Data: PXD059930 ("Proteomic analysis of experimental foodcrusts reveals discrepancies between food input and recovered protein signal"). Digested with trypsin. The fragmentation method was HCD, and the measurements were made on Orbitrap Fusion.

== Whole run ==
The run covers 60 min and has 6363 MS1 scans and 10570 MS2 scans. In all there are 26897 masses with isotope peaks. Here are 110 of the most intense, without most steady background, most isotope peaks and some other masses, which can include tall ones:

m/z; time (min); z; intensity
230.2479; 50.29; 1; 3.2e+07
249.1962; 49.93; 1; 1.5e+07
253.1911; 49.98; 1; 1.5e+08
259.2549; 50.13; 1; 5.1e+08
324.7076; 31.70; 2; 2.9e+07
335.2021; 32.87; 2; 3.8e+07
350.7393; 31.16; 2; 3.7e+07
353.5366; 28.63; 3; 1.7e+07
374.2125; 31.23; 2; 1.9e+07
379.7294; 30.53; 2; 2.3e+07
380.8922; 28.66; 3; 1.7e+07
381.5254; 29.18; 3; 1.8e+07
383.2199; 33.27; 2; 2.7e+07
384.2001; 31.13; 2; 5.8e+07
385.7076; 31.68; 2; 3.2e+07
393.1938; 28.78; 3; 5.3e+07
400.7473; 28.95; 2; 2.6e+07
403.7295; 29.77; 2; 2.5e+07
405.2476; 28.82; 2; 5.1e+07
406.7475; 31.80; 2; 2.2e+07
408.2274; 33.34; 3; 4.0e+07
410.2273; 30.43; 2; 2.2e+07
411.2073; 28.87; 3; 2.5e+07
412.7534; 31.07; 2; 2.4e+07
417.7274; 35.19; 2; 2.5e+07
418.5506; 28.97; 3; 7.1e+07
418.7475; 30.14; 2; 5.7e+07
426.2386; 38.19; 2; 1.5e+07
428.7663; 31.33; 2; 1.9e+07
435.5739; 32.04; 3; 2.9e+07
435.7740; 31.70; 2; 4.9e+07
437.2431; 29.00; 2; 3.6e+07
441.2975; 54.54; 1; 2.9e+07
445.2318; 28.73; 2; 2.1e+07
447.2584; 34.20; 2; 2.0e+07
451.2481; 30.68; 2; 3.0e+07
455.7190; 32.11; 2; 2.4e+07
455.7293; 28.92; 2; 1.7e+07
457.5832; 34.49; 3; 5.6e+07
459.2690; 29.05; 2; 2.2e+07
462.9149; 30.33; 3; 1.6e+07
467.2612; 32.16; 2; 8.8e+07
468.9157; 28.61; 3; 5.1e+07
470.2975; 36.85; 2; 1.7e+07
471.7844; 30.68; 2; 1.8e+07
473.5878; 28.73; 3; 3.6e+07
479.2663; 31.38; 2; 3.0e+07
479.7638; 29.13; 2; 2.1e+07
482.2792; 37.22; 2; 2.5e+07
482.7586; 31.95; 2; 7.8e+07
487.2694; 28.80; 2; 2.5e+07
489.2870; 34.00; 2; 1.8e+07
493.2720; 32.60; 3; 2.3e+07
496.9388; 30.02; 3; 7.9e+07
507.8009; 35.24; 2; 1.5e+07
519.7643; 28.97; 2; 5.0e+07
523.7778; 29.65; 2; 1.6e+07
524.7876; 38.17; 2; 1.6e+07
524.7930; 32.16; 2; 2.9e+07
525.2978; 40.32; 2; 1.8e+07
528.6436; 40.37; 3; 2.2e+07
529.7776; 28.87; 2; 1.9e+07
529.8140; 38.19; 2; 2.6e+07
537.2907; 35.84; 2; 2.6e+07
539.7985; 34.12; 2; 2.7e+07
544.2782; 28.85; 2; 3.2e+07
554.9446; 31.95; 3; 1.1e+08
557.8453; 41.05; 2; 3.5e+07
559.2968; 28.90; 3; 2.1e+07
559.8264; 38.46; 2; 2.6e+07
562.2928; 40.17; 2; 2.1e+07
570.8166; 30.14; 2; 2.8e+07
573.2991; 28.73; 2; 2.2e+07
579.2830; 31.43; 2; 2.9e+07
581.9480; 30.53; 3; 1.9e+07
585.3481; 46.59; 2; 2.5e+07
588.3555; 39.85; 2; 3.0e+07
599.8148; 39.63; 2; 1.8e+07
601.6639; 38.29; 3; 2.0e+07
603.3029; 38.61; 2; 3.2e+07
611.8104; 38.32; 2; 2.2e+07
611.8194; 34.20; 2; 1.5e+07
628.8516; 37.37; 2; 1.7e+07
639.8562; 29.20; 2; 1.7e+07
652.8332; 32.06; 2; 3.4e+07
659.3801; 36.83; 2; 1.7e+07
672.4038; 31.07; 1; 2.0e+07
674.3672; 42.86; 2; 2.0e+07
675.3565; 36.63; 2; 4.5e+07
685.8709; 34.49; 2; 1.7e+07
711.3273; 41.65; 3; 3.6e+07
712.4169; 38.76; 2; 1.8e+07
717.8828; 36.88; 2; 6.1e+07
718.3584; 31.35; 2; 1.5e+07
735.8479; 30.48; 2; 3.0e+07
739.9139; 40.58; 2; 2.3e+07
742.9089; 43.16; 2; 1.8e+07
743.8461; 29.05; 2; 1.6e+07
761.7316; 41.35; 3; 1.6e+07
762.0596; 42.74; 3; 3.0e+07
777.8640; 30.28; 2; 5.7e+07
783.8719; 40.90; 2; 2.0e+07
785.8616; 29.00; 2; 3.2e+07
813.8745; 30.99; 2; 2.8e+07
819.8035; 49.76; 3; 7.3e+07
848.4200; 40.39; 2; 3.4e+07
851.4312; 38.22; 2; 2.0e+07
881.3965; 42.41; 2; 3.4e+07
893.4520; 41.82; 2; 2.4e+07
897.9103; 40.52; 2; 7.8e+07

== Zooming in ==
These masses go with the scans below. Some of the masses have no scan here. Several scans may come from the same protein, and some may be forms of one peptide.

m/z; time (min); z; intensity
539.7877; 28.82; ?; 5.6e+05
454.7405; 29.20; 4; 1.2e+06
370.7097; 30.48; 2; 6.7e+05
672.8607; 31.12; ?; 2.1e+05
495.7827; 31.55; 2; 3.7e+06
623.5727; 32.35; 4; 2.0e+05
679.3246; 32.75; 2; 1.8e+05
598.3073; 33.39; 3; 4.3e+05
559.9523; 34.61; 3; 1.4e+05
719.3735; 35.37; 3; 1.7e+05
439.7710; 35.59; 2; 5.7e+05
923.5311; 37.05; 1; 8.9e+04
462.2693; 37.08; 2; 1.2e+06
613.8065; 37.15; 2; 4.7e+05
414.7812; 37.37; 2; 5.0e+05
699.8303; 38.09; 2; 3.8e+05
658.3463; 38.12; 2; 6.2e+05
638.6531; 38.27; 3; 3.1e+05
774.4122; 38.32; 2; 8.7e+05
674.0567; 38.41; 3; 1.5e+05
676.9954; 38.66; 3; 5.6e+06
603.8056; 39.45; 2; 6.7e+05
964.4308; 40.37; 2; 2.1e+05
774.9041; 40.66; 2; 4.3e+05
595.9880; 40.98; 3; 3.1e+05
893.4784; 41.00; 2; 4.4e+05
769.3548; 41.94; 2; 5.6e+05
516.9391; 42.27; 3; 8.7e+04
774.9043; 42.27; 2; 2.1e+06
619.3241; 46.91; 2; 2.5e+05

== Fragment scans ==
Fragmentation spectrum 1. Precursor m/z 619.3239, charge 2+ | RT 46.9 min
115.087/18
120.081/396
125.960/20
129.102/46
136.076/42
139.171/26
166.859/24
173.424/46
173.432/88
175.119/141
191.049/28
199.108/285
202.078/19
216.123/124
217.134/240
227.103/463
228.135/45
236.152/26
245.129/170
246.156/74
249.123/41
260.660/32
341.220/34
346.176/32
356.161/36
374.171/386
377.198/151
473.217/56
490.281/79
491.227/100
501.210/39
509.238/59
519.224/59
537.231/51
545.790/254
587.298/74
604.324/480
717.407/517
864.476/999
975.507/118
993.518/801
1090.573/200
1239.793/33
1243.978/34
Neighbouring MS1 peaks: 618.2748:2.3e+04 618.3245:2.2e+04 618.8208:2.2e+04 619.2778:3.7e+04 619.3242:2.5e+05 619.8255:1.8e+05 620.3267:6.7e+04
Assigned peaks:
175.119  y_1
246.156  y_2
377.198  y_3
490.281  y_4
604.324  y_5
717.407  y_6
864.476  y_7
993.518  y_8
1090.573  y_9
545.790  y_9(2+)
245.129  b_2
374.171  b_3
587.298  y_5-17
975.507  y_8-18
356.161  b_3-18
217.134  a_2
346.176  a_3
199.108  int PE-28
227.103  int PE
228.135  int LN
341.220  int LNL
120.081  F immonium
Call: FPEFLNLMAR
Chance of being right: 0.99
Source protein: Calmodulin (B2CNC1)

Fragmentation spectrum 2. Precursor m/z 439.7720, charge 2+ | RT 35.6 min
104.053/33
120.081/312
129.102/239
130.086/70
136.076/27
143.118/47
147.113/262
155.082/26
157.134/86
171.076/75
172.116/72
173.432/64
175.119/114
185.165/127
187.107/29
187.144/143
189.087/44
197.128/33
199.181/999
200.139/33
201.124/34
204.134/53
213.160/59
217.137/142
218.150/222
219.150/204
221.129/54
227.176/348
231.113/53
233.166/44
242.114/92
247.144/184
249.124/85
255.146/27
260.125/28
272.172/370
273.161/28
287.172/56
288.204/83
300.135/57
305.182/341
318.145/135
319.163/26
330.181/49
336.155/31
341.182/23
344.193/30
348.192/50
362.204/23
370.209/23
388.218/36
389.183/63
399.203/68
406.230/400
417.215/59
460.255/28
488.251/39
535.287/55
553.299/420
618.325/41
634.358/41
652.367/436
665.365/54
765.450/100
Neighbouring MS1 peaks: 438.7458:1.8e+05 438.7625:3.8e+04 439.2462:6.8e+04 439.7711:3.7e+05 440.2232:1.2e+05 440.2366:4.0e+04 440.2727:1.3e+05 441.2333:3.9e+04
Assigned peaks:
147.113  y_1
218.150  y_2
305.182  y_3
406.230  y_4
553.299  y_5
652.367  y_6
765.450  y_7
227.176  b_2
129.102  y_1-18
130.086  y_1-17
200.139  y_2-18
201.124  y_2-17
287.172  y_3-18
388.218  y_4-18
535.287  y_5-18
634.358  y_6-18
199.181  a_2
171.076  int TS-18
185.165  int LV-28
189.087  int TS
213.160  int LV
219.150  int VF-28
221.129  int FT-28
231.113  int FT-18
242.114  int TSA-18
247.144  int VF
249.124  int FT
260.125  int TSA
318.145  int FTS-18
330.181  int VFT-18
336.155  int FTS
348.192  int VFT
120.081  F immonium
Call: LLVFTSAK
Chance of being right: 0.50
Competing matches: LIVFTSAK (confidence 0.50)
Source protein: Phosphatidylinositol-specific phospholipase C X domain-containing protein (BVRB_008570, A0A0J8B2Q3)

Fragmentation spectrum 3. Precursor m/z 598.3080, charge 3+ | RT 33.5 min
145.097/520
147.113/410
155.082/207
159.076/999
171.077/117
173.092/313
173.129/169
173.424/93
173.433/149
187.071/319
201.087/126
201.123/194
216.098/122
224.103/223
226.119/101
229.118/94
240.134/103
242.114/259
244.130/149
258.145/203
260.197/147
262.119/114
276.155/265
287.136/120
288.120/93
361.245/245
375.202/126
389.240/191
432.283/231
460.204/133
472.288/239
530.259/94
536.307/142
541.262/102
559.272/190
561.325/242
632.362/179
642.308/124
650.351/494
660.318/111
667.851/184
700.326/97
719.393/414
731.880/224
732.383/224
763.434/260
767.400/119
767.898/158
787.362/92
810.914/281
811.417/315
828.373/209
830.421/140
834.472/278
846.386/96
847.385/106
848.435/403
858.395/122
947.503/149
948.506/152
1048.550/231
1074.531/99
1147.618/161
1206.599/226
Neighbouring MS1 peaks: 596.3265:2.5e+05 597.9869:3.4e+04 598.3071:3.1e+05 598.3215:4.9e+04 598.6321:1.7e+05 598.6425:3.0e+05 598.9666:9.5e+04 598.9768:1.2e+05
Assigned peaks:
147.113  y_1
276.155  y_2
389.240  y_3
536.307  y_4
650.351  y_5
763.434  y_6
834.472  y_7
1206.599  y_10
667.851  y_11(2+)
731.880  y_13(2+)
767.400  y_14(2+)
810.914  y_15(2+)
173.092  b_2
258.145  y_2-18
155.082  b_2-18
242.114  b_3-18
145.097  a_2
216.098  int SAG
287.136  int SAGA
375.202  int INF
732.383  y_13(2+) M+1
767.898  y_14(2+) M+1
811.417  y_15(2+) M+1
Call: ATSAGAKDQEAINFLEK
Chance of being right: 0.99
Source protein: Proteasome subunit alpha type (BVRB_004950, A0A0J8B475)
Probable co-eluting peptide: DATDDKVTVESAEATLK (3+, m/z 598.30): b_2 187.071, y_2 260.197, b_3 288.120, y_3 361.245, y_4 432.283, y_5 561.325, y_6 632.362, y_7 719.393, b_8 846.386, y_8 848.435, y_9 947.503, y_10 1048.550, y_11 1147.618

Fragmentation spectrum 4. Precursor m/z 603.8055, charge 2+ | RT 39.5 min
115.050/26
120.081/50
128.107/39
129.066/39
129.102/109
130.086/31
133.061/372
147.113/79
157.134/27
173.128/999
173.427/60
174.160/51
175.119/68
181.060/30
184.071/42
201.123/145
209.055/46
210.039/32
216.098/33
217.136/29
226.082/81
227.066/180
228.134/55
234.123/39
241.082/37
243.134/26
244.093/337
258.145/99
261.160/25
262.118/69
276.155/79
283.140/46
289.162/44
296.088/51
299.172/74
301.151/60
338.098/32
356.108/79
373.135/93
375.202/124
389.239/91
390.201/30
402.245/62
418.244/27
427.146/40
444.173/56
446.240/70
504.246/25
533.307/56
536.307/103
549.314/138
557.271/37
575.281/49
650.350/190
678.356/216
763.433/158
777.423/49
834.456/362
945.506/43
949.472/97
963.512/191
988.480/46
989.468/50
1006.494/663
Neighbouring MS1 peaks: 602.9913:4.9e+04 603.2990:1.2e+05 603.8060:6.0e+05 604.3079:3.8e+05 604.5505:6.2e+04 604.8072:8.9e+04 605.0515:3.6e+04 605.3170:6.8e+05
Relative to scan 3, the neutral mass is about 586.31 Da lighter. The peaks in common include that scan's y_1, y_2, y_3, y_4, y_5 and y_6.
Assigned peaks:
147.113  y_1
276.155  y_2
389.239  y_3
536.307  y_4
650.350  y_5
763.433  y_6
963.512  y_8
244.093  b_2
373.135  b_3
444.173  b_4
129.102  y_1-18
130.086  y_1-17
258.145  y_2-18
945.506  y_8-18
226.082  b_2-18
227.066  b_2-17
356.108  b_3-17
427.146  b_4-17
216.098  a_2
299.172  int AIN
375.202  int INF
390.201  int FLE
446.240  int AINF
504.246  int NFLE
120.081  F immonium
Call: DQEAINFLEK
Chance of being right: 0.99
Source protein: Proteasome subunit alpha type (BVRB_004950, A0A0J8B475)

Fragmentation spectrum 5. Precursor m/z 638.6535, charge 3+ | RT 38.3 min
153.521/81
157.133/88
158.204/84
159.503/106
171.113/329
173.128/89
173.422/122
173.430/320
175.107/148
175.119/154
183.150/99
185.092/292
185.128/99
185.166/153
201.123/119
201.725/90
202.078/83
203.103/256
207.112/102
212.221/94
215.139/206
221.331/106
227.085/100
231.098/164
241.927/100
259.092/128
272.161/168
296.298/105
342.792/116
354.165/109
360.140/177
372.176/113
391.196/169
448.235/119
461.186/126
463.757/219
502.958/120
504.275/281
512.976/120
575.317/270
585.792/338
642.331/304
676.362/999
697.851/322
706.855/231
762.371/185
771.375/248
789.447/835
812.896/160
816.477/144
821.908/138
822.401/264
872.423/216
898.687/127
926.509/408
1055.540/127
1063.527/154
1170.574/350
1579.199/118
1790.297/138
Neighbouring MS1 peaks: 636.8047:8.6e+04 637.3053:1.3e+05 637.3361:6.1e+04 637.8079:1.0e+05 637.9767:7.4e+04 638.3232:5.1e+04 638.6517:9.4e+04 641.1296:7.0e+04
Assigned peaks:
175.119  y_1
391.196  y_3
504.275  y_4
575.317  y_5
676.362  y_6
789.447  y_7
926.509  y_8
463.757  y_8(2+)
1055.540  y_9
1170.574  y_10
585.792  y_10(2+)
642.331  y_11(2+)
706.855  y_12(2+)
771.375  y_13(2+)
821.908  y_14(2+)
872.423  y_15(2+)
171.113  b_2
272.161  b_3
697.851  y_12-18(2+)
812.896  y_14-18(2+)
157.133  int AI-28
173.128  int IS-28
175.107  int TT-28
185.092  int TT-18
185.128  int AI
201.123  int IS
203.103  int TT
215.139  int LT
231.098  int TE
259.092  int EE
354.165  int EEI-18
360.140  int TEE
372.176  int EEI
461.186  int TTEE
Call: GLTTEEIDEHLTAISER
Chance of being right: 0.99
Source protein: Proteasome subunit alpha type (BVRB_004950, A0A0J8B475)

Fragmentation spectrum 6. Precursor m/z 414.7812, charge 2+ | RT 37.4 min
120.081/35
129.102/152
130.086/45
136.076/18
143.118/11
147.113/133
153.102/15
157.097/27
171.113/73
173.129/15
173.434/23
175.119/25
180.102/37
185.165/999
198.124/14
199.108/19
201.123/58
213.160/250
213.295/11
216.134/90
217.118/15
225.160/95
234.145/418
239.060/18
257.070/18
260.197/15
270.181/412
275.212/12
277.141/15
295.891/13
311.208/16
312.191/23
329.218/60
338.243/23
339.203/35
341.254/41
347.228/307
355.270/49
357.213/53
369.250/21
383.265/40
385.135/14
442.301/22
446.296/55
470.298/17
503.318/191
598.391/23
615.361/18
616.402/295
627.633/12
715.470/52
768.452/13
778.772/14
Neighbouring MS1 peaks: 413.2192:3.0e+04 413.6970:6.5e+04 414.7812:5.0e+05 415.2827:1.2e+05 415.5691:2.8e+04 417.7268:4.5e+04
Assigned peaks:
147.113  y_1
234.145  y_2
347.228  y_3
446.296  y_4
503.318  y_5
616.402  y_6
715.470  y_7
213.160  b_2
383.265  b_4
129.102  y_1-18
130.086  y_1-17
216.134  y_2-18
217.118  y_2-17
329.218  y_3-18
598.391  y_6-18
185.165  a_2
355.270  a_4
143.118  int LG-28
157.097  int GV
171.113  int LG
173.129  int LS-28
201.123  int LS
270.181  int VLG
357.213  int GVLS
369.250  int VLGV
Call: LVLGVLSK
Chance of being right: 0.50
Competing matches: LVIGVISK (confidence 0.50)
Source protein: Lecithin retinol acyltransferase (LOC106608437, A0ABM3F296, Salmo salar)

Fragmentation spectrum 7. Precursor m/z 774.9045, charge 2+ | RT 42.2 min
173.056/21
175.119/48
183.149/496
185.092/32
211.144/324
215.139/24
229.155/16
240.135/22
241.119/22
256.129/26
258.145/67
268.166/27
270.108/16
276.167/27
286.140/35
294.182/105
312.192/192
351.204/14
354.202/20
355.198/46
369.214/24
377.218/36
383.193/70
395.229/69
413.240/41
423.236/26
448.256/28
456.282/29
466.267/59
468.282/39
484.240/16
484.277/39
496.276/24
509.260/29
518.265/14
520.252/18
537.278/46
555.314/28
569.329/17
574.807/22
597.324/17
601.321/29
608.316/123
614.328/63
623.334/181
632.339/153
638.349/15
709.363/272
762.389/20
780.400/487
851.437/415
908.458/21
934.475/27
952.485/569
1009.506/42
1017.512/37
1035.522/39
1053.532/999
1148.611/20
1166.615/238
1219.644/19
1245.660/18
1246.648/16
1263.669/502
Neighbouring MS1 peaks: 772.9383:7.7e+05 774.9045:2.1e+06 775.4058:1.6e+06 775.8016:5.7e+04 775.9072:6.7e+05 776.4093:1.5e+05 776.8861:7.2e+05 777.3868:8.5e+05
Assigned peaks:
175.119  y_1
276.167  y_2
423.236  y_3
537.278  y_4
608.316  y_5
709.363  y_6
780.400  y_7
851.437  y_8
952.485  y_9
1053.532  y_10
1166.615  y_11
1263.669  y_12
632.339  y_12(2+)
173.056  b_2
286.140  b_3
383.193  b_4
496.276  b_5
597.324  b_6
520.252  y_4-17
762.389  y_7-18
934.475  y_9-18
1035.522  y_10-18
518.265  y_10-18(2+)
1148.611  y_11-18
574.807  y_11-18(2+)
1245.660  y_12-18
1246.648  y_12-17
623.334  y_12-18(2+)
258.145  a_3
355.198  a_4
468.282  a_5
569.329  a_6
183.149  int IP-28
211.144  int IP
215.139  int LT
268.166  int GIP
294.182  int PLT-18
312.192  int PLT
413.240  int PLTT
484.277  int PLTTA
555.314  int PLTTAA
Call: N[+0.9840]GIPLTTAATANFTR
Chance of being right: 0.98
Source protein: Proteasome subunit beta (BVRB_5g125170, A0A0J8B8N3)

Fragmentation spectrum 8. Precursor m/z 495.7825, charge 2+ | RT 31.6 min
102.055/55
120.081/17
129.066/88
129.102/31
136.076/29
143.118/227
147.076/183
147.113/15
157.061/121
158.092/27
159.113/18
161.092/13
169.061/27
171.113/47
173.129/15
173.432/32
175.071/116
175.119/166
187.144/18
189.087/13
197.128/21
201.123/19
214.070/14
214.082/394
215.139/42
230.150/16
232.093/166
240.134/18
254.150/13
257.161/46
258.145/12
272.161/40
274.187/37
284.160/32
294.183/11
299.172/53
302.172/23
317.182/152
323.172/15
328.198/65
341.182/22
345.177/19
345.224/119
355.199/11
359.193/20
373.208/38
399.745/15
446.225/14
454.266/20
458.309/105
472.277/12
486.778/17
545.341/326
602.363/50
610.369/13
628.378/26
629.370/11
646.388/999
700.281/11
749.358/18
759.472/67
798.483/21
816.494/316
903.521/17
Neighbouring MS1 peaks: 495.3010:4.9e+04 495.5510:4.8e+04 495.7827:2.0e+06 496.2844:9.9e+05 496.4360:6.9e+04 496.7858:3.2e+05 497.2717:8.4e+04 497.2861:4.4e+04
Assigned peaks:
175.119  y_1
274.187  y_2
345.224  y_3
458.309  y_4
545.341  y_5
646.388  y_6
759.472  y_7
816.494  y_8
903.521  y_9
175.071  b_2
232.093  b_3
345.177  b_4
446.225  b_5
158.092  y_1-17
257.161  y_2-17
328.198  y_3-17
628.378  y_6-18
798.483  y_8-18
399.745  y_8-18(2+)
157.061  b_2-18
214.082  b_3-18
147.076  a_2
317.182  a_4
486.778  parent-18(2+)
143.118  int GI-28
161.092  int TS-28
171.113  int GI
173.129  int SI-28
187.144  int IT-28
189.087  int TS
197.128  int IT-18
201.123  int SI
215.139  int IT
240.134  int SGI-18
254.150  int GIT-18
258.145  int SGI
272.161  int GIT
284.160  int ITS-18
302.172  int ITS
359.193  int SGIT
373.208  int TSIA
Call: SSGITSIAVR
Chance of being right: 0.99
Source protein: Proteasome subunit alpha type (BVRB_004950, A0A0J8B475)

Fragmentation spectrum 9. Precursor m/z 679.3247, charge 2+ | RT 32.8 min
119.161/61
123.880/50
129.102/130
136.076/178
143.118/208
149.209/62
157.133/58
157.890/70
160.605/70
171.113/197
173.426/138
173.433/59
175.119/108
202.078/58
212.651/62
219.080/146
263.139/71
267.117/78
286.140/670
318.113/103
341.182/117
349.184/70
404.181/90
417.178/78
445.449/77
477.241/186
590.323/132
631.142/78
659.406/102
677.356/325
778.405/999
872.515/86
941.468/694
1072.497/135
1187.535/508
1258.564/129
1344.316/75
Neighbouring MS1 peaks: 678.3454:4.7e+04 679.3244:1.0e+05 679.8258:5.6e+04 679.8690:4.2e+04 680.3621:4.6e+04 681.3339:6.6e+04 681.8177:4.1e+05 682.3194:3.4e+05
Assigned peaks:
175.119  y_1
349.184  y_3
477.241  y_4
590.323  y_5
677.356  y_6
778.405  y_7
941.468  y_8
1072.497  y_9
1187.535  y_10
1258.564  y_11
171.113  b_2
286.140  b_3
417.178  b_4
143.118  a_2
318.113  int ADM
136.076  Y immonium
Call: VADMYTSLQSSR
Chance of being right: 0.99
Source protein: Isovaleryl-CoA dehydrogenase, mitochondrial (Q0MX57)

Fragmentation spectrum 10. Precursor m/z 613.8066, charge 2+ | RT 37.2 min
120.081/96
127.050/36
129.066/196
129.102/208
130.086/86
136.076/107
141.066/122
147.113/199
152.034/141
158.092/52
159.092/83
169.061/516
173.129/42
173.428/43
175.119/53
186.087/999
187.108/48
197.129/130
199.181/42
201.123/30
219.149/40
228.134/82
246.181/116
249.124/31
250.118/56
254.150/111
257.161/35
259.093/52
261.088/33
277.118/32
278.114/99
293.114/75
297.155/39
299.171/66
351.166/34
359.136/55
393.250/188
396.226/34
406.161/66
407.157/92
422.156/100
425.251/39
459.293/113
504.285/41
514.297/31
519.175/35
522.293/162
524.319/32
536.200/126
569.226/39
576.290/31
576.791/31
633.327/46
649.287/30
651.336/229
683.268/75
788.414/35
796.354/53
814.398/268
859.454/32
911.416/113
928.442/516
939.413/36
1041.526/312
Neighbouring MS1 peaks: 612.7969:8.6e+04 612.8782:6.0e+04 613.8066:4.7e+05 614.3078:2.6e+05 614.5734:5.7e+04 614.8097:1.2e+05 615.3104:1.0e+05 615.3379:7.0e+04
Assigned peaks:
147.113  y_1
246.181  y_2
393.250  y_3
522.293  y_4
651.336  y_5
814.398  y_6
928.442  y_7
1041.526  y_8
186.087  b_2
299.171  b_3
129.102  y_1-18
130.086  y_1-17
504.285  y_4-18
633.327  y_5-18
911.416  y_7-17
576.290  y_9-18(2+)
169.061  b_2-17
158.092  a_2
228.134  int IN
249.124  int EF-28
250.118  int NY-28
259.093  int EE
277.118  int EF
278.114  int NY
293.114  int YE
406.161  int EEF
407.157  int NYE
422.156  int YEE
536.200  int NYEE
569.226  int YEEF
120.081  F immonium
136.076  Y immonium
576.791  y_9-18(2+) M+1
Call: GQINYEEFVK
Chance of being right: 0.99
Source protein: Calmodulin (B2CNC1)

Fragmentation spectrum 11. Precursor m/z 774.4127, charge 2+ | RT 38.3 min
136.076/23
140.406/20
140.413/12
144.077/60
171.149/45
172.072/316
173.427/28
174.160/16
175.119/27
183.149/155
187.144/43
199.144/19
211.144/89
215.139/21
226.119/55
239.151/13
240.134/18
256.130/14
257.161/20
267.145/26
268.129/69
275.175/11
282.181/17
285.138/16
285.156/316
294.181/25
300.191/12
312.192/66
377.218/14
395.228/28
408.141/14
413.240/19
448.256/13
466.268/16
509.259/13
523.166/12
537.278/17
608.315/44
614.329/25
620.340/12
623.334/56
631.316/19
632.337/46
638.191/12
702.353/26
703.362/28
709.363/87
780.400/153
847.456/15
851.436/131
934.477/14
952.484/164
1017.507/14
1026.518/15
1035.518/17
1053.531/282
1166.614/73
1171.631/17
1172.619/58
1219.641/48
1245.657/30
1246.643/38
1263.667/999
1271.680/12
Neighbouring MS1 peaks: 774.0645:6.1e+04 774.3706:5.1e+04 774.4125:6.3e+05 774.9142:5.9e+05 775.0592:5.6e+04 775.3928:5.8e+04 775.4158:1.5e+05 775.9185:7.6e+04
Against scan 7, this peptide measures about 0.98 Da lighter. Recurring here: that scan's y_6, y_7, y_8, y_9, y_10, y_11, y_12 and y_12(2+). Moved by the same mass: that scan's b_2 to 172.072, b_3 to 285.156.
Assigned peaks:
175.119  y_1
537.278  y_4
608.315  y_5
709.363  y_6
780.400  y_7
851.436  y_8
952.484  y_9
1053.531  y_10
1166.614  y_11
1263.667  y_12
632.337  y_12(2+)
172.072  b_2
285.156  b_3
934.477  y_9-18
1035.518  y_10-18
1245.657  y_12-18
1246.643  y_12-17
623.334  y_12-18(2+)
267.145  b_3-18
268.129  b_3-17
144.077  a_2
257.161  a_3
183.149  int IP-28
187.144  int LT-28
211.144  int IP
215.139  int LT
294.181  int PLT-18
312.192  int PLT
413.240  int PLTT
Call: NGIPLTTAATANFTR
Chance of being right: 0.99
Source protein: Proteasome subunit beta (BVRB_5g125170, A0A0J8B8N3)

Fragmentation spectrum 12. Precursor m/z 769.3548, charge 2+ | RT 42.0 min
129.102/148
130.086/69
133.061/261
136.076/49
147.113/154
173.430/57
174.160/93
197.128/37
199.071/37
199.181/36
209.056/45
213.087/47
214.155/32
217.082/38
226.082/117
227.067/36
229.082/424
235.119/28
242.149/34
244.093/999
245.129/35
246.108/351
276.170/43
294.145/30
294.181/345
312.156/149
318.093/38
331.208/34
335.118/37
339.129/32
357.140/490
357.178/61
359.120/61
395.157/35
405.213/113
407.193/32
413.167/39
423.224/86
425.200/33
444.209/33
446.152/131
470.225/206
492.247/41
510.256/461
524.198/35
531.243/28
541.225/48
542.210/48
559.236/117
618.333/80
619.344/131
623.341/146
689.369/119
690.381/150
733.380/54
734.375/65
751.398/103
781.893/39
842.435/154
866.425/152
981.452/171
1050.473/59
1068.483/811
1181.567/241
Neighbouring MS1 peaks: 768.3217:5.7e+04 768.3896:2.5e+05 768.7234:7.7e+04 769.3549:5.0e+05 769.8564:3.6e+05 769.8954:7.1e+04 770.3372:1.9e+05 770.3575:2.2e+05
Assigned peaks:
147.113  y_1
294.181  y_2
423.224  y_3
510.256  y_4
623.341  y_5
751.398  y_6
866.425  y_7
981.452  y_8
1068.483  y_9
1181.567  y_10
229.082  b_2
357.140  b_3
470.225  b_4
129.102  y_1-18
130.086  y_1-17
276.170  y_2-18
405.213  y_3-18
492.247  y_4-18
734.375  y_6-17
425.200  y_7-17(2+)
1050.473  y_9-18
339.129  b_3-18
199.071  int SE-18
214.155  int QL-28
217.082  int SE
242.149  int QL
244.093  int DQ
318.093  int SDD
357.178  int DQL
359.120  int DDQ
444.209  int DQLS
446.152  int SDDQ
Call: [+42.0106]-ADQLSDDQISEFK
Chance of being right: 0.99
Source protein: Calmodulin (B2CNC1)

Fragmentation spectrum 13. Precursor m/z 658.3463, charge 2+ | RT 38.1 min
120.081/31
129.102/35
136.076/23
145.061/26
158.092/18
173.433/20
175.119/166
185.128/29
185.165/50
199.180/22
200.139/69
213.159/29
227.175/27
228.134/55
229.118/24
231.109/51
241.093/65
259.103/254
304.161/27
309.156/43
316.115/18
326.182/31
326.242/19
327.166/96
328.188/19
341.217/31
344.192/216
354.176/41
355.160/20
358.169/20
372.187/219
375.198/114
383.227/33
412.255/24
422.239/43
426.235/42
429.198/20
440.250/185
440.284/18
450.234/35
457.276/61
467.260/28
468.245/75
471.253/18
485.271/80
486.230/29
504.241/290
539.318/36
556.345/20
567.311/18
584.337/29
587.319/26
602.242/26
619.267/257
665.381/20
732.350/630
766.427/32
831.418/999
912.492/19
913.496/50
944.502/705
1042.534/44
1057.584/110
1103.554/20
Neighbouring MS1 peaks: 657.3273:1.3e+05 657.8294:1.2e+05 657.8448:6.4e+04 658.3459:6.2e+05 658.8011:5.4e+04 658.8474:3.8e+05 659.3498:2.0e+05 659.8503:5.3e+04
Assigned peaks:
175.119  y_1
304.161  y_2
375.198  y_3
504.241  y_4
619.267  y_5
732.350  y_6
831.418  y_7
944.502  y_8
1057.584  y_9
145.061  b_2
259.103  b_3
372.187  b_4
485.271  b_5
584.337  b_6
158.092  y_1-17
358.169  y_3-17
486.230  y_4-18
602.242  y_5-17
241.093  b_3-18
354.176  b_4-18
355.160  b_4-17
467.260  b_5-18
468.245  b_5-17
567.311  b_6-17
231.109  a_3
344.192  a_4
457.276  a_5
556.345  a_6
185.165  int LV-28
199.180  int LL-28
200.139  int NL-28
213.159  int LV
227.175  int LL
228.134  int NL
229.118  int LD
316.115  int DEA
326.242  int LLV
328.188  int VLD
341.217  int NLL
429.198  int LDEA
440.284  int NLLV
Call: GSNLLVLDEAER
Chance of being right: 0.99
Source protein: T-complex protein 1 subunit delta (BVRB_5g126360, A0A0J8BBX9)

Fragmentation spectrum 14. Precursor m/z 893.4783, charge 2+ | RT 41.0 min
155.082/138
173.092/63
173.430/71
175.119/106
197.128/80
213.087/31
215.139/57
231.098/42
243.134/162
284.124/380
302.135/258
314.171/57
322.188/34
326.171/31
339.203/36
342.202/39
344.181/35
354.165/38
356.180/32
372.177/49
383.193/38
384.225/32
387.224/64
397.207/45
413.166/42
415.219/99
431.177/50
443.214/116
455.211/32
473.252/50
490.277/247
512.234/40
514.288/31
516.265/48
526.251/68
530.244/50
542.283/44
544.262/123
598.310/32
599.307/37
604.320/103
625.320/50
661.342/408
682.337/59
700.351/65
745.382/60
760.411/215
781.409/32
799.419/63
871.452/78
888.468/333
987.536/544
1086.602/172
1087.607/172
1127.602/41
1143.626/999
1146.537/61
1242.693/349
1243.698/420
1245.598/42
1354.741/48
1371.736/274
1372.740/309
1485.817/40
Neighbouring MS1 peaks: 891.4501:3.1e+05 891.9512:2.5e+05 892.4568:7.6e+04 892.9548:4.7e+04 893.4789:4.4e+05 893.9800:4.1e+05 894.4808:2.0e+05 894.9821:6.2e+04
Assigned peaks:
175.119  y_1
322.188  y_2
490.277  y_4
604.320  y_5
661.342  y_6
760.411  y_7
888.468  y_8
987.536  y_9
1086.602  y_10
1143.626  y_11
1242.693  y_12
1371.736  y_13
173.092  b_2
302.135  b_3
415.219  b_4
544.262  b_5
700.351  b_7
799.419  b_8
473.252  y_4-17
155.082  b_2-18
284.124  b_3-18
397.207  b_4-18
526.251  b_5-18
625.320  b_6-18
682.337  b_7-18
781.409  b_8-18
387.224  a_4
516.265  a_5
213.087  int TE-18
215.139  int EI-28
231.098  int TE
243.134  int EI
326.171  int TEI-18
342.202  int IEV
344.181  int TEI
354.165  int EIE-18
372.177  int EIE
384.225  int GVVQ
1087.607  y_10 M+1
1243.698  y_12 M+1
1372.740  y_13 M+1
Call: ATEIEVGVVQVGNPAFR
Chance of being right: 0.99
Source protein: Proteasome subunit alpha type (BVRB_004950, A0A0J8B475)

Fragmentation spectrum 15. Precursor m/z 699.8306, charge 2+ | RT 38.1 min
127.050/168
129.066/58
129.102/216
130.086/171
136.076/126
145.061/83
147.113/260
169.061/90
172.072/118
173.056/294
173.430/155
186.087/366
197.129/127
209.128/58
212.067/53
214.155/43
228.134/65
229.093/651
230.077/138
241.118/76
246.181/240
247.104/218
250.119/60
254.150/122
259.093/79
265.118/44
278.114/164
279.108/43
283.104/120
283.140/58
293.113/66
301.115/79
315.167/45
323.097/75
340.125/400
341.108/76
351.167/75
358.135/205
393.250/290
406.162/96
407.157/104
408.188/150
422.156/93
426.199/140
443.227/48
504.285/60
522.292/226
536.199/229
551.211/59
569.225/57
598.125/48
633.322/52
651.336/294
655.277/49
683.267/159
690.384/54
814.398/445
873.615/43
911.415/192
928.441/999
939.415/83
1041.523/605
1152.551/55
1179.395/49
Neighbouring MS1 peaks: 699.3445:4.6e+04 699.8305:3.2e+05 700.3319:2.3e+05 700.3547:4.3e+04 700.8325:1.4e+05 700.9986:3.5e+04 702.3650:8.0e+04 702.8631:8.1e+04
Compared with scan 10, this peptide measures about 172.05 Da heavier. Recurring here: scan 10's y_1, y_2, y_3, y_4, y_5, y_6, y_7 and y_8. Moved by the same mass: scan 10's b_2 to 358.135 (b_4 here).
Assigned peaks:
147.113  y_1
246.181  y_2
393.250  y_3
522.292  y_4
651.336  y_5
814.398  y_6
928.441  y_7
1041.523  y_8
173.056  b_2
230.077  b_3
358.135  b_4
129.102  y_1-18
130.086  y_1-17
504.285  y_4-18
633.322  y_5-18
911.415  y_7-17
1152.551  y_9-17
212.067  b_3-18
340.125  b_4-18
341.108  b_4-17
145.061  a_2
186.087  int GQ
228.134  int IN
250.119  int NY-28
259.093  int EE
265.118  int YE-28
278.114  int NY
293.113  int YE
301.115  int DGQ
406.162  int EEF
407.157  int NYE
422.156  int YEE
536.199  int NYEE
569.225  int YEEF
136.076  Y immonium
Call: GDGQINYEEFVK
Chance of being right: 0.99
Source protein: Calmodulin (B2CNC1)

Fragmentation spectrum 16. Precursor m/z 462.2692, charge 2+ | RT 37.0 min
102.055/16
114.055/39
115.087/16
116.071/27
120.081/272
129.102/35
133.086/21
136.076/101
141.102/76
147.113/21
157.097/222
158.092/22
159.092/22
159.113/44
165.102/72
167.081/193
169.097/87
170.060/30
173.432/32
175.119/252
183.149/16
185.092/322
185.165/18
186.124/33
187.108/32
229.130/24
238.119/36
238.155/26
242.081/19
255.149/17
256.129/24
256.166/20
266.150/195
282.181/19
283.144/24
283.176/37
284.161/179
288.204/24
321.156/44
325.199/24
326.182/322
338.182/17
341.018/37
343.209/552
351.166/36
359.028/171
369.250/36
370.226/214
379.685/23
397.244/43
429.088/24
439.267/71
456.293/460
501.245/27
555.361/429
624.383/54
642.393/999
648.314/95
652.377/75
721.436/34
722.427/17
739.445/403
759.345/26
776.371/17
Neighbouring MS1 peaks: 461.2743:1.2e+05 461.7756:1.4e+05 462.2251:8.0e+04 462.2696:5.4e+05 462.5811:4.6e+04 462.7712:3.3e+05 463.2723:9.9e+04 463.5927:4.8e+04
Assigned peaks:
175.119  y_1
343.209  y_3
456.293  y_4
555.361  y_5
642.393  y_6
739.445  y_7
370.226  y_7(2+)
114.055  b_1
185.092  b_2
158.092  y_1-17
229.130  y_2-17
325.199  y_3-18
326.182  y_3-17
439.267  y_4-17
624.383  y_6-18
721.436  y_7-18
167.081  b_2-18
351.166  b_4-18
157.097  a_2
141.102  int AP-28
159.113  int SV-28
169.097  int AP
187.108  int SV
238.119  int APS-18
256.129  int APS
266.150  int PSV-18
282.181  int LPA
284.161  int PSV
397.244  int PSVL
Call: [+42.0106]-AAPSVLPAR
Chance of being right: 0.99
Source protein: T-complex protein 1 subunit delta (BVRB_5g126360, A0A0J8BBX9)

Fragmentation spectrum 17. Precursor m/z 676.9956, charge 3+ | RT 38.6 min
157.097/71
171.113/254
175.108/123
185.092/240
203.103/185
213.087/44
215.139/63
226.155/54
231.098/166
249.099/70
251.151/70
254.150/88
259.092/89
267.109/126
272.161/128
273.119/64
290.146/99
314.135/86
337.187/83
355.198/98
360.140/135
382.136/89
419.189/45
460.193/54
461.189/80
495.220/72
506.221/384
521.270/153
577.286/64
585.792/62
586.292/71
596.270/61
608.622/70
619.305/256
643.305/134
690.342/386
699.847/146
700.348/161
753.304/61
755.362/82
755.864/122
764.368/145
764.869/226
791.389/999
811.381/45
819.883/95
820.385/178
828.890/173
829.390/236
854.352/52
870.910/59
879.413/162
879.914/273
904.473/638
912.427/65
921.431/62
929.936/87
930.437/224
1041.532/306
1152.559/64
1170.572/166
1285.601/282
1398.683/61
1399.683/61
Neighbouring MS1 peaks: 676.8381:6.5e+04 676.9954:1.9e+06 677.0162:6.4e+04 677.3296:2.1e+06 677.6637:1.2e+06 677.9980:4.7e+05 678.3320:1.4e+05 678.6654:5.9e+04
Compared with scan 5, the neutral mass is about 115.03 Da heavier. Shared peaks include scan 5's b_2 and b_3. Shifted by that mass: that scan's y_1 to 290.146 (y_2 here), y_3 to 506.221 (y_4 here), y_4 to 619.305 (y_5 here), y_5 to 690.342 (y_6 here), y_6 to 791.389 (y_7 here).
Assigned peaks:
290.146  y_2
419.189  y_3
506.221  y_4
619.305  y_5
690.342  y_6
791.389  y_7
904.473  y_8
1041.532  y_9
521.270  y_9(2+)
1170.572  y_10
585.792  y_10(2+)
1285.601  y_11
643.305  y_11(2+)
1398.683  y_12
699.847  y_12(2+)
764.368  y_13(2+)
828.890  y_14(2+)
879.413  y_15(2+)
929.936  y_16(2+)
171.113  b_2
272.161  b_3
273.119  y_2-17
1152.559  y_10-18
755.362  y_13-18(2+)
819.883  y_14-18(2+)
921.431  y_16-17(2+)
254.150  b_3-18
355.198  b_4-18
175.108  int TT-28
185.092  int TT-18
203.103  int TT
213.087  int TE-18
215.139  int LT
231.098  int TE
249.099  int EH-18
251.151  int HL
259.092  int EE
267.109  int EH
360.140  int TEE
382.136  int DEH
461.189  int TTEE
495.220  int IDEH
586.292  y_10(2+) M+1
700.348  y_12(2+) M+1
755.864  y_13-18(2+) M+1
764.869  y_13(2+) M+1
820.385  y_14-18(2+) M+1
829.390  y_14(2+) M+1
879.914  y_15(2+) M+1
1399.683  y_12 M+1
Call: GLTTEEIDEHLTAISERD
Chance of being right: 0.99
Source protein: Proteasome subunit alpha type (BVRB_004950, A0A0J8B475)

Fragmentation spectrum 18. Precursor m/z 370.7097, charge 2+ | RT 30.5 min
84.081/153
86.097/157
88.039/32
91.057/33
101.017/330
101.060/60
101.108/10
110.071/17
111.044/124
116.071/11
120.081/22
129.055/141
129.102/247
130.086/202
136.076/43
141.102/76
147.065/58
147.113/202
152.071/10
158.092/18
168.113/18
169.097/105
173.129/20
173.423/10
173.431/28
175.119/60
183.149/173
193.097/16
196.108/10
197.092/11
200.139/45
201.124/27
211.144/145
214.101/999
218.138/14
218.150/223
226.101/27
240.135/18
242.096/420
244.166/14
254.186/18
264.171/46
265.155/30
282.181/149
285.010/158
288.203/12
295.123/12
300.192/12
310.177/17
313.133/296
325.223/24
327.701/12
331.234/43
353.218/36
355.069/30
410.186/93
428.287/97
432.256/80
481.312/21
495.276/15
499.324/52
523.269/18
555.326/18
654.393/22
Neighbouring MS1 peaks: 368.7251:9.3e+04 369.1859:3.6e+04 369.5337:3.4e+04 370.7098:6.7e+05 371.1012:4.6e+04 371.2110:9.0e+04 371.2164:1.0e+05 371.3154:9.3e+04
Assigned peaks: -
Call: unknown

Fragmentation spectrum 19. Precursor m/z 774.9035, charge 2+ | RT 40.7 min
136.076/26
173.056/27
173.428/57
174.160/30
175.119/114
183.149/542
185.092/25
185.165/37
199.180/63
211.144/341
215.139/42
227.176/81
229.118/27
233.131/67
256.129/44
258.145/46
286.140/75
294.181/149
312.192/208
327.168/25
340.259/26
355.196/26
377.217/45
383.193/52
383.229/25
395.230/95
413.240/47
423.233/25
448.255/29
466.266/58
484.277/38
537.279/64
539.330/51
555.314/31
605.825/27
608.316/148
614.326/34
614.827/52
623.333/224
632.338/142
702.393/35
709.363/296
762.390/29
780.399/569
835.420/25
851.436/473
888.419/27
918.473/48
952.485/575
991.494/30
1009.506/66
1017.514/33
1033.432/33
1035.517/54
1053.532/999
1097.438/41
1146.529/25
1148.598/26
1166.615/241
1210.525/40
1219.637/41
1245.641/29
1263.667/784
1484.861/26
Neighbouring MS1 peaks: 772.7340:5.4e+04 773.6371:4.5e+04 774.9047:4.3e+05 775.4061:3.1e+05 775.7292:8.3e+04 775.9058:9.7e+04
Same precursor as scan 7, but 2 min earlier. The peaks in common include scan 7's y_6, y_7, y_8, y_9, y_10, y_11, y_12 and y_12(2+).
Assigned peaks:
175.119  y_1
423.233  y_3
537.279  y_4
608.316  y_5
709.363  y_6
780.399  y_7
851.436  y_8
952.485  y_9
1053.532  y_10
1166.615  y_11
1263.667  y_12
632.338  y_12(2+)
173.056  b_2
286.140  b_3
383.193  b_4
762.390  y_7-18
1035.517  y_10-18
1148.598  y_11-18
623.333  y_12-18(2+)
258.145  a_3
355.196  a_4
183.149  int IP-28
211.144  int IP
215.139  int LT
294.181  int PLT-18
312.192  int PLT
413.240  int PLTT
484.277  int PLTTA
555.314  int PLTTAA
Call: N[+0.9840]GIPLTTAATANFTR
Chance of being right: 0.98
Source protein: Proteasome subunit beta (BVRB_5g125170, A0A0J8B8N3)

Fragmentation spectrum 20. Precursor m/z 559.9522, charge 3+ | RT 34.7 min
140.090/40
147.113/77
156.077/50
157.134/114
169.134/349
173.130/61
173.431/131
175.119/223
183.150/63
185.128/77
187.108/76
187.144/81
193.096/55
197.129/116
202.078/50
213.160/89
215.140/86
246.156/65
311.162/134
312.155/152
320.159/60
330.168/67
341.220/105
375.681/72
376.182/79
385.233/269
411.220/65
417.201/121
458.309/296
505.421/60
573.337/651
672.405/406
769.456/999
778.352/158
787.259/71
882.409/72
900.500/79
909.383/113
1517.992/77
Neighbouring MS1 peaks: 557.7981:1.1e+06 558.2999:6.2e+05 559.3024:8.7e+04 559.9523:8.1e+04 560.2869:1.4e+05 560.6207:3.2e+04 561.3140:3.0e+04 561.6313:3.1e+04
Assigned peaks:
175.119  y_1
246.156  y_2
458.309  y_4
573.337  y_5
672.405  y_6
769.456  y_7
385.233  y_7(2+)
900.500  y_8
778.352  b_6
157.134  int LA-28
169.134  int PV-28
185.128  int LA
197.129  int PV
213.160  int VL
312.155  int PVD
Call: HKYGYEMPVDVLAR
Chance of being right: 0.99
Source protein: Proteasome subunit alpha type (BVRB_004950, A0A0J8B475)

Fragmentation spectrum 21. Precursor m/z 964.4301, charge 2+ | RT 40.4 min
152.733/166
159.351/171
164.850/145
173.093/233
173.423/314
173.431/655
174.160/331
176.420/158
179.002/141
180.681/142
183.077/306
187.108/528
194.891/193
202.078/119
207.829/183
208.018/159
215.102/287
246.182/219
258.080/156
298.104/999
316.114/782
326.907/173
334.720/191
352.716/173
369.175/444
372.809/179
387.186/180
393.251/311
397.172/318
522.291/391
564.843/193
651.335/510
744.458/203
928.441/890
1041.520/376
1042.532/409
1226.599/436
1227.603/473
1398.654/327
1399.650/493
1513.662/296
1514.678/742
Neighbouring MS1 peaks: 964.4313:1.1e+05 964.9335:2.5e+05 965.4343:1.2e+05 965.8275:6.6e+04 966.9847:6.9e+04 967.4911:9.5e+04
Against scan 15, this peptide measures about 529.20 Da heavier. Shared peaks include scan 15's y_2, y_3, y_4, y_5, y_7 and y_8.
Assigned peaks:
246.182  y_2
393.251  y_3
522.291  y_4
651.335  y_5
928.441  y_7
1041.520  y_8
1226.599  y_10
1398.654  y_12
1513.662  y_13
316.114  b_3
183.077  b_2-18
298.104  b_3-18
397.172  b_4-18
173.093  a_2
187.108  int DV-28
215.102  int DV
1042.532  y_8 M+1
1227.603  y_10 M+1
1399.650  y_12 M+1
Call: EADVDGDGQINYEEFVK
Chance of being right: 0.99
Source protein: Calmodulin (B2CNC1)

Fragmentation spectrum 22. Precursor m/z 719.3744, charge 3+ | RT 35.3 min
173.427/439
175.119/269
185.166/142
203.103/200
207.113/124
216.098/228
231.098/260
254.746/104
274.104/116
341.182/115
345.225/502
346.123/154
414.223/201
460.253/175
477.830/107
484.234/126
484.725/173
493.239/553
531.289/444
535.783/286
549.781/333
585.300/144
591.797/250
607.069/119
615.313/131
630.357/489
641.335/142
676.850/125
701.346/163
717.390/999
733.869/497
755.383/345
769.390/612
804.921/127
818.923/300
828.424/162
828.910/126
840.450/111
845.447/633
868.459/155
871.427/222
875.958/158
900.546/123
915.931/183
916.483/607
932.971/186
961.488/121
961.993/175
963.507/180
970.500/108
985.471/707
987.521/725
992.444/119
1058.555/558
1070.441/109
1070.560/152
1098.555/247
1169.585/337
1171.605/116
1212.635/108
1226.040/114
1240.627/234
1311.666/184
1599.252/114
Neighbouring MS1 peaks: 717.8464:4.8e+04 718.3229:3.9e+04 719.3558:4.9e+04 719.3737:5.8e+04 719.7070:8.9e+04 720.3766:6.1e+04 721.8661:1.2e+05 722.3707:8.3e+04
Assigned peaks:
175.119  y_1
345.225  y_3
460.253  y_4
531.289  y_5
630.357  y_6
717.390  y_7
845.447  y_8
916.483  y_9
987.521  y_10
1058.555  y_11
963.507  y_18(2+)
231.098  b_2
346.123  b_3
615.313  b_5
871.427  b_7
985.471  b_8
493.239  b_8(2+)
1098.555  b_9
549.781  b_9(2+)
1169.585  b_10
585.300  b_10(2+)
1240.627  b_11
1311.666  b_12
828.424  y_8-17
414.223  y_8-18(2+)
970.500  y_10-17
840.450  y_16-18(2+)
484.234  b_8-18(2+)
484.725  b_8-17(2+)
203.103  a_2
1070.560  a_9
1212.635  a_11
216.098  int QS
Call: TEDIRQQNIAAAQSVADAVR
Chance of being right: 0.99
Source protein: T-complex protein 1 subunit delta (BVRB_5g126360, A0A0J8BBX9)

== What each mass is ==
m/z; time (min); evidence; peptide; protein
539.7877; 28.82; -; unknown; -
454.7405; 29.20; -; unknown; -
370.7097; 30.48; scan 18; unknown; -
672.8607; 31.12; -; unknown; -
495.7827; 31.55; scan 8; SSGITSIAVR; Proteasome subunit alpha type (A0A0J8B475)
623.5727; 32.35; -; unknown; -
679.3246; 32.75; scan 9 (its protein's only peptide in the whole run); VADMYTSLQSSR; Isovaleryl-CoA dehydrogenase, mitochondrial (Q0MX57) (rests on one peptide)
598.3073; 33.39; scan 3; ATSAGAKDQEAINFLEK; Proteasome subunit alpha type (A0A0J8B475)
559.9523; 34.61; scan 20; HKYGYEMPVDVLAR; Proteasome subunit alpha type (A0A0J8B475)
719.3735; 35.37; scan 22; TEDIRQQNIAAAQSVADAVR; T-complex protein 1 subunit delta (A0A0J8BBX9)
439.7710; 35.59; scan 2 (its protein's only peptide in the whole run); LLVFTSAK (I or L uncertain); Phosphatidylinositol-specific phospholipase C X domain-containing protein (A0A0J8B2Q3) (rests on one peptide)
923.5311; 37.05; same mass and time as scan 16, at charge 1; [+42.0106]-AAPSVLPAR; T-complex protein 1 subunit delta (A0A0J8BBX9)
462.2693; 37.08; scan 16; [+42.0106]-AAPSVLPAR; T-complex protein 1 subunit delta (A0A0J8BBX9)
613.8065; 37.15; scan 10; GQINYEEFVK; Calmodulin (B2CNC1)
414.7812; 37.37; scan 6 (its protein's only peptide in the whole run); LVLGVLSK (I or L uncertain); Lecithin retinol acyltransferase (A0ABM3F296) (rests on one peptide)
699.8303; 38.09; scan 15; GDGQINYEEFVK; Calmodulin (B2CNC1)
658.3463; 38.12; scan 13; GSNLLVLDEAER; T-complex protein 1 subunit delta (A0A0J8BBX9)
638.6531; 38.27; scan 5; GLTTEEIDEHLTAISER; Proteasome subunit alpha type (A0A0J8B475)
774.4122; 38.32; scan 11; NGIPLTTAATANFTR; Proteasome subunit beta (A0A0J8B8N3)
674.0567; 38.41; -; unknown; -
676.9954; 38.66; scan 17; GLTTEEIDEHLTAISERD; Proteasome subunit alpha type (A0A0J8B475)
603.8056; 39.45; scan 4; DQEAINFLEK; Proteasome subunit alpha type (A0A0J8B475)
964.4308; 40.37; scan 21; EADVDGDGQINYEEFVK; Calmodulin (B2CNC1)
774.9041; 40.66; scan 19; N[+0.9840]GIPLTTAATANFTR; Proteasome subunit beta (A0A0J8B8N3)
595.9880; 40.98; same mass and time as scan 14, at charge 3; ATEIEVGVVQVGNPAFR; Proteasome subunit alpha type (A0A0J8B475)
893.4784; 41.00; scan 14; ATEIEVGVVQVGNPAFR; Proteasome subunit alpha type (A0A0J8B475)
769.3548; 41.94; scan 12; [+42.0106]-ADQLSDDQISEFK; Calmodulin (B2CNC1)
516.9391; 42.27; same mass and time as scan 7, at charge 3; N[+0.9840]GIPLTTAATANFTR; Proteasome subunit beta (A0A0J8B8N3)
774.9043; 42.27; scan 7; N[+0.9840]GIPLTTAATANFTR; Proteasome subunit beta (A0A0J8B8N3)
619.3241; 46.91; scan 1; FPEFLNLMAR; Calmodulin (B2CNC1)

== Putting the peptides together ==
- Scans 1, 10, 12, 15 and 21: 5 peptides of Calmodulin (B2CNC1). These scans cover residues 2-14, 66-75 and 128-144 of its 149 residues.
- Scans 3, 4, 5, 8, 14, 17 and 20: 7 peptides of Proteasome subunit alpha type (BVRB_004950, A0A0J8B475). These scans cover residues 34-43, 103-116, 165-181 and 212-246 of its 246 residues.
- Scans 13, 16 and 22: 3 peptides of T-complex protein 1 subunit delta (BVRB_5g126360, A0A0J8BBX9). These scans cover residues 2-10, 24-43 and 387-398 of its 534 residues.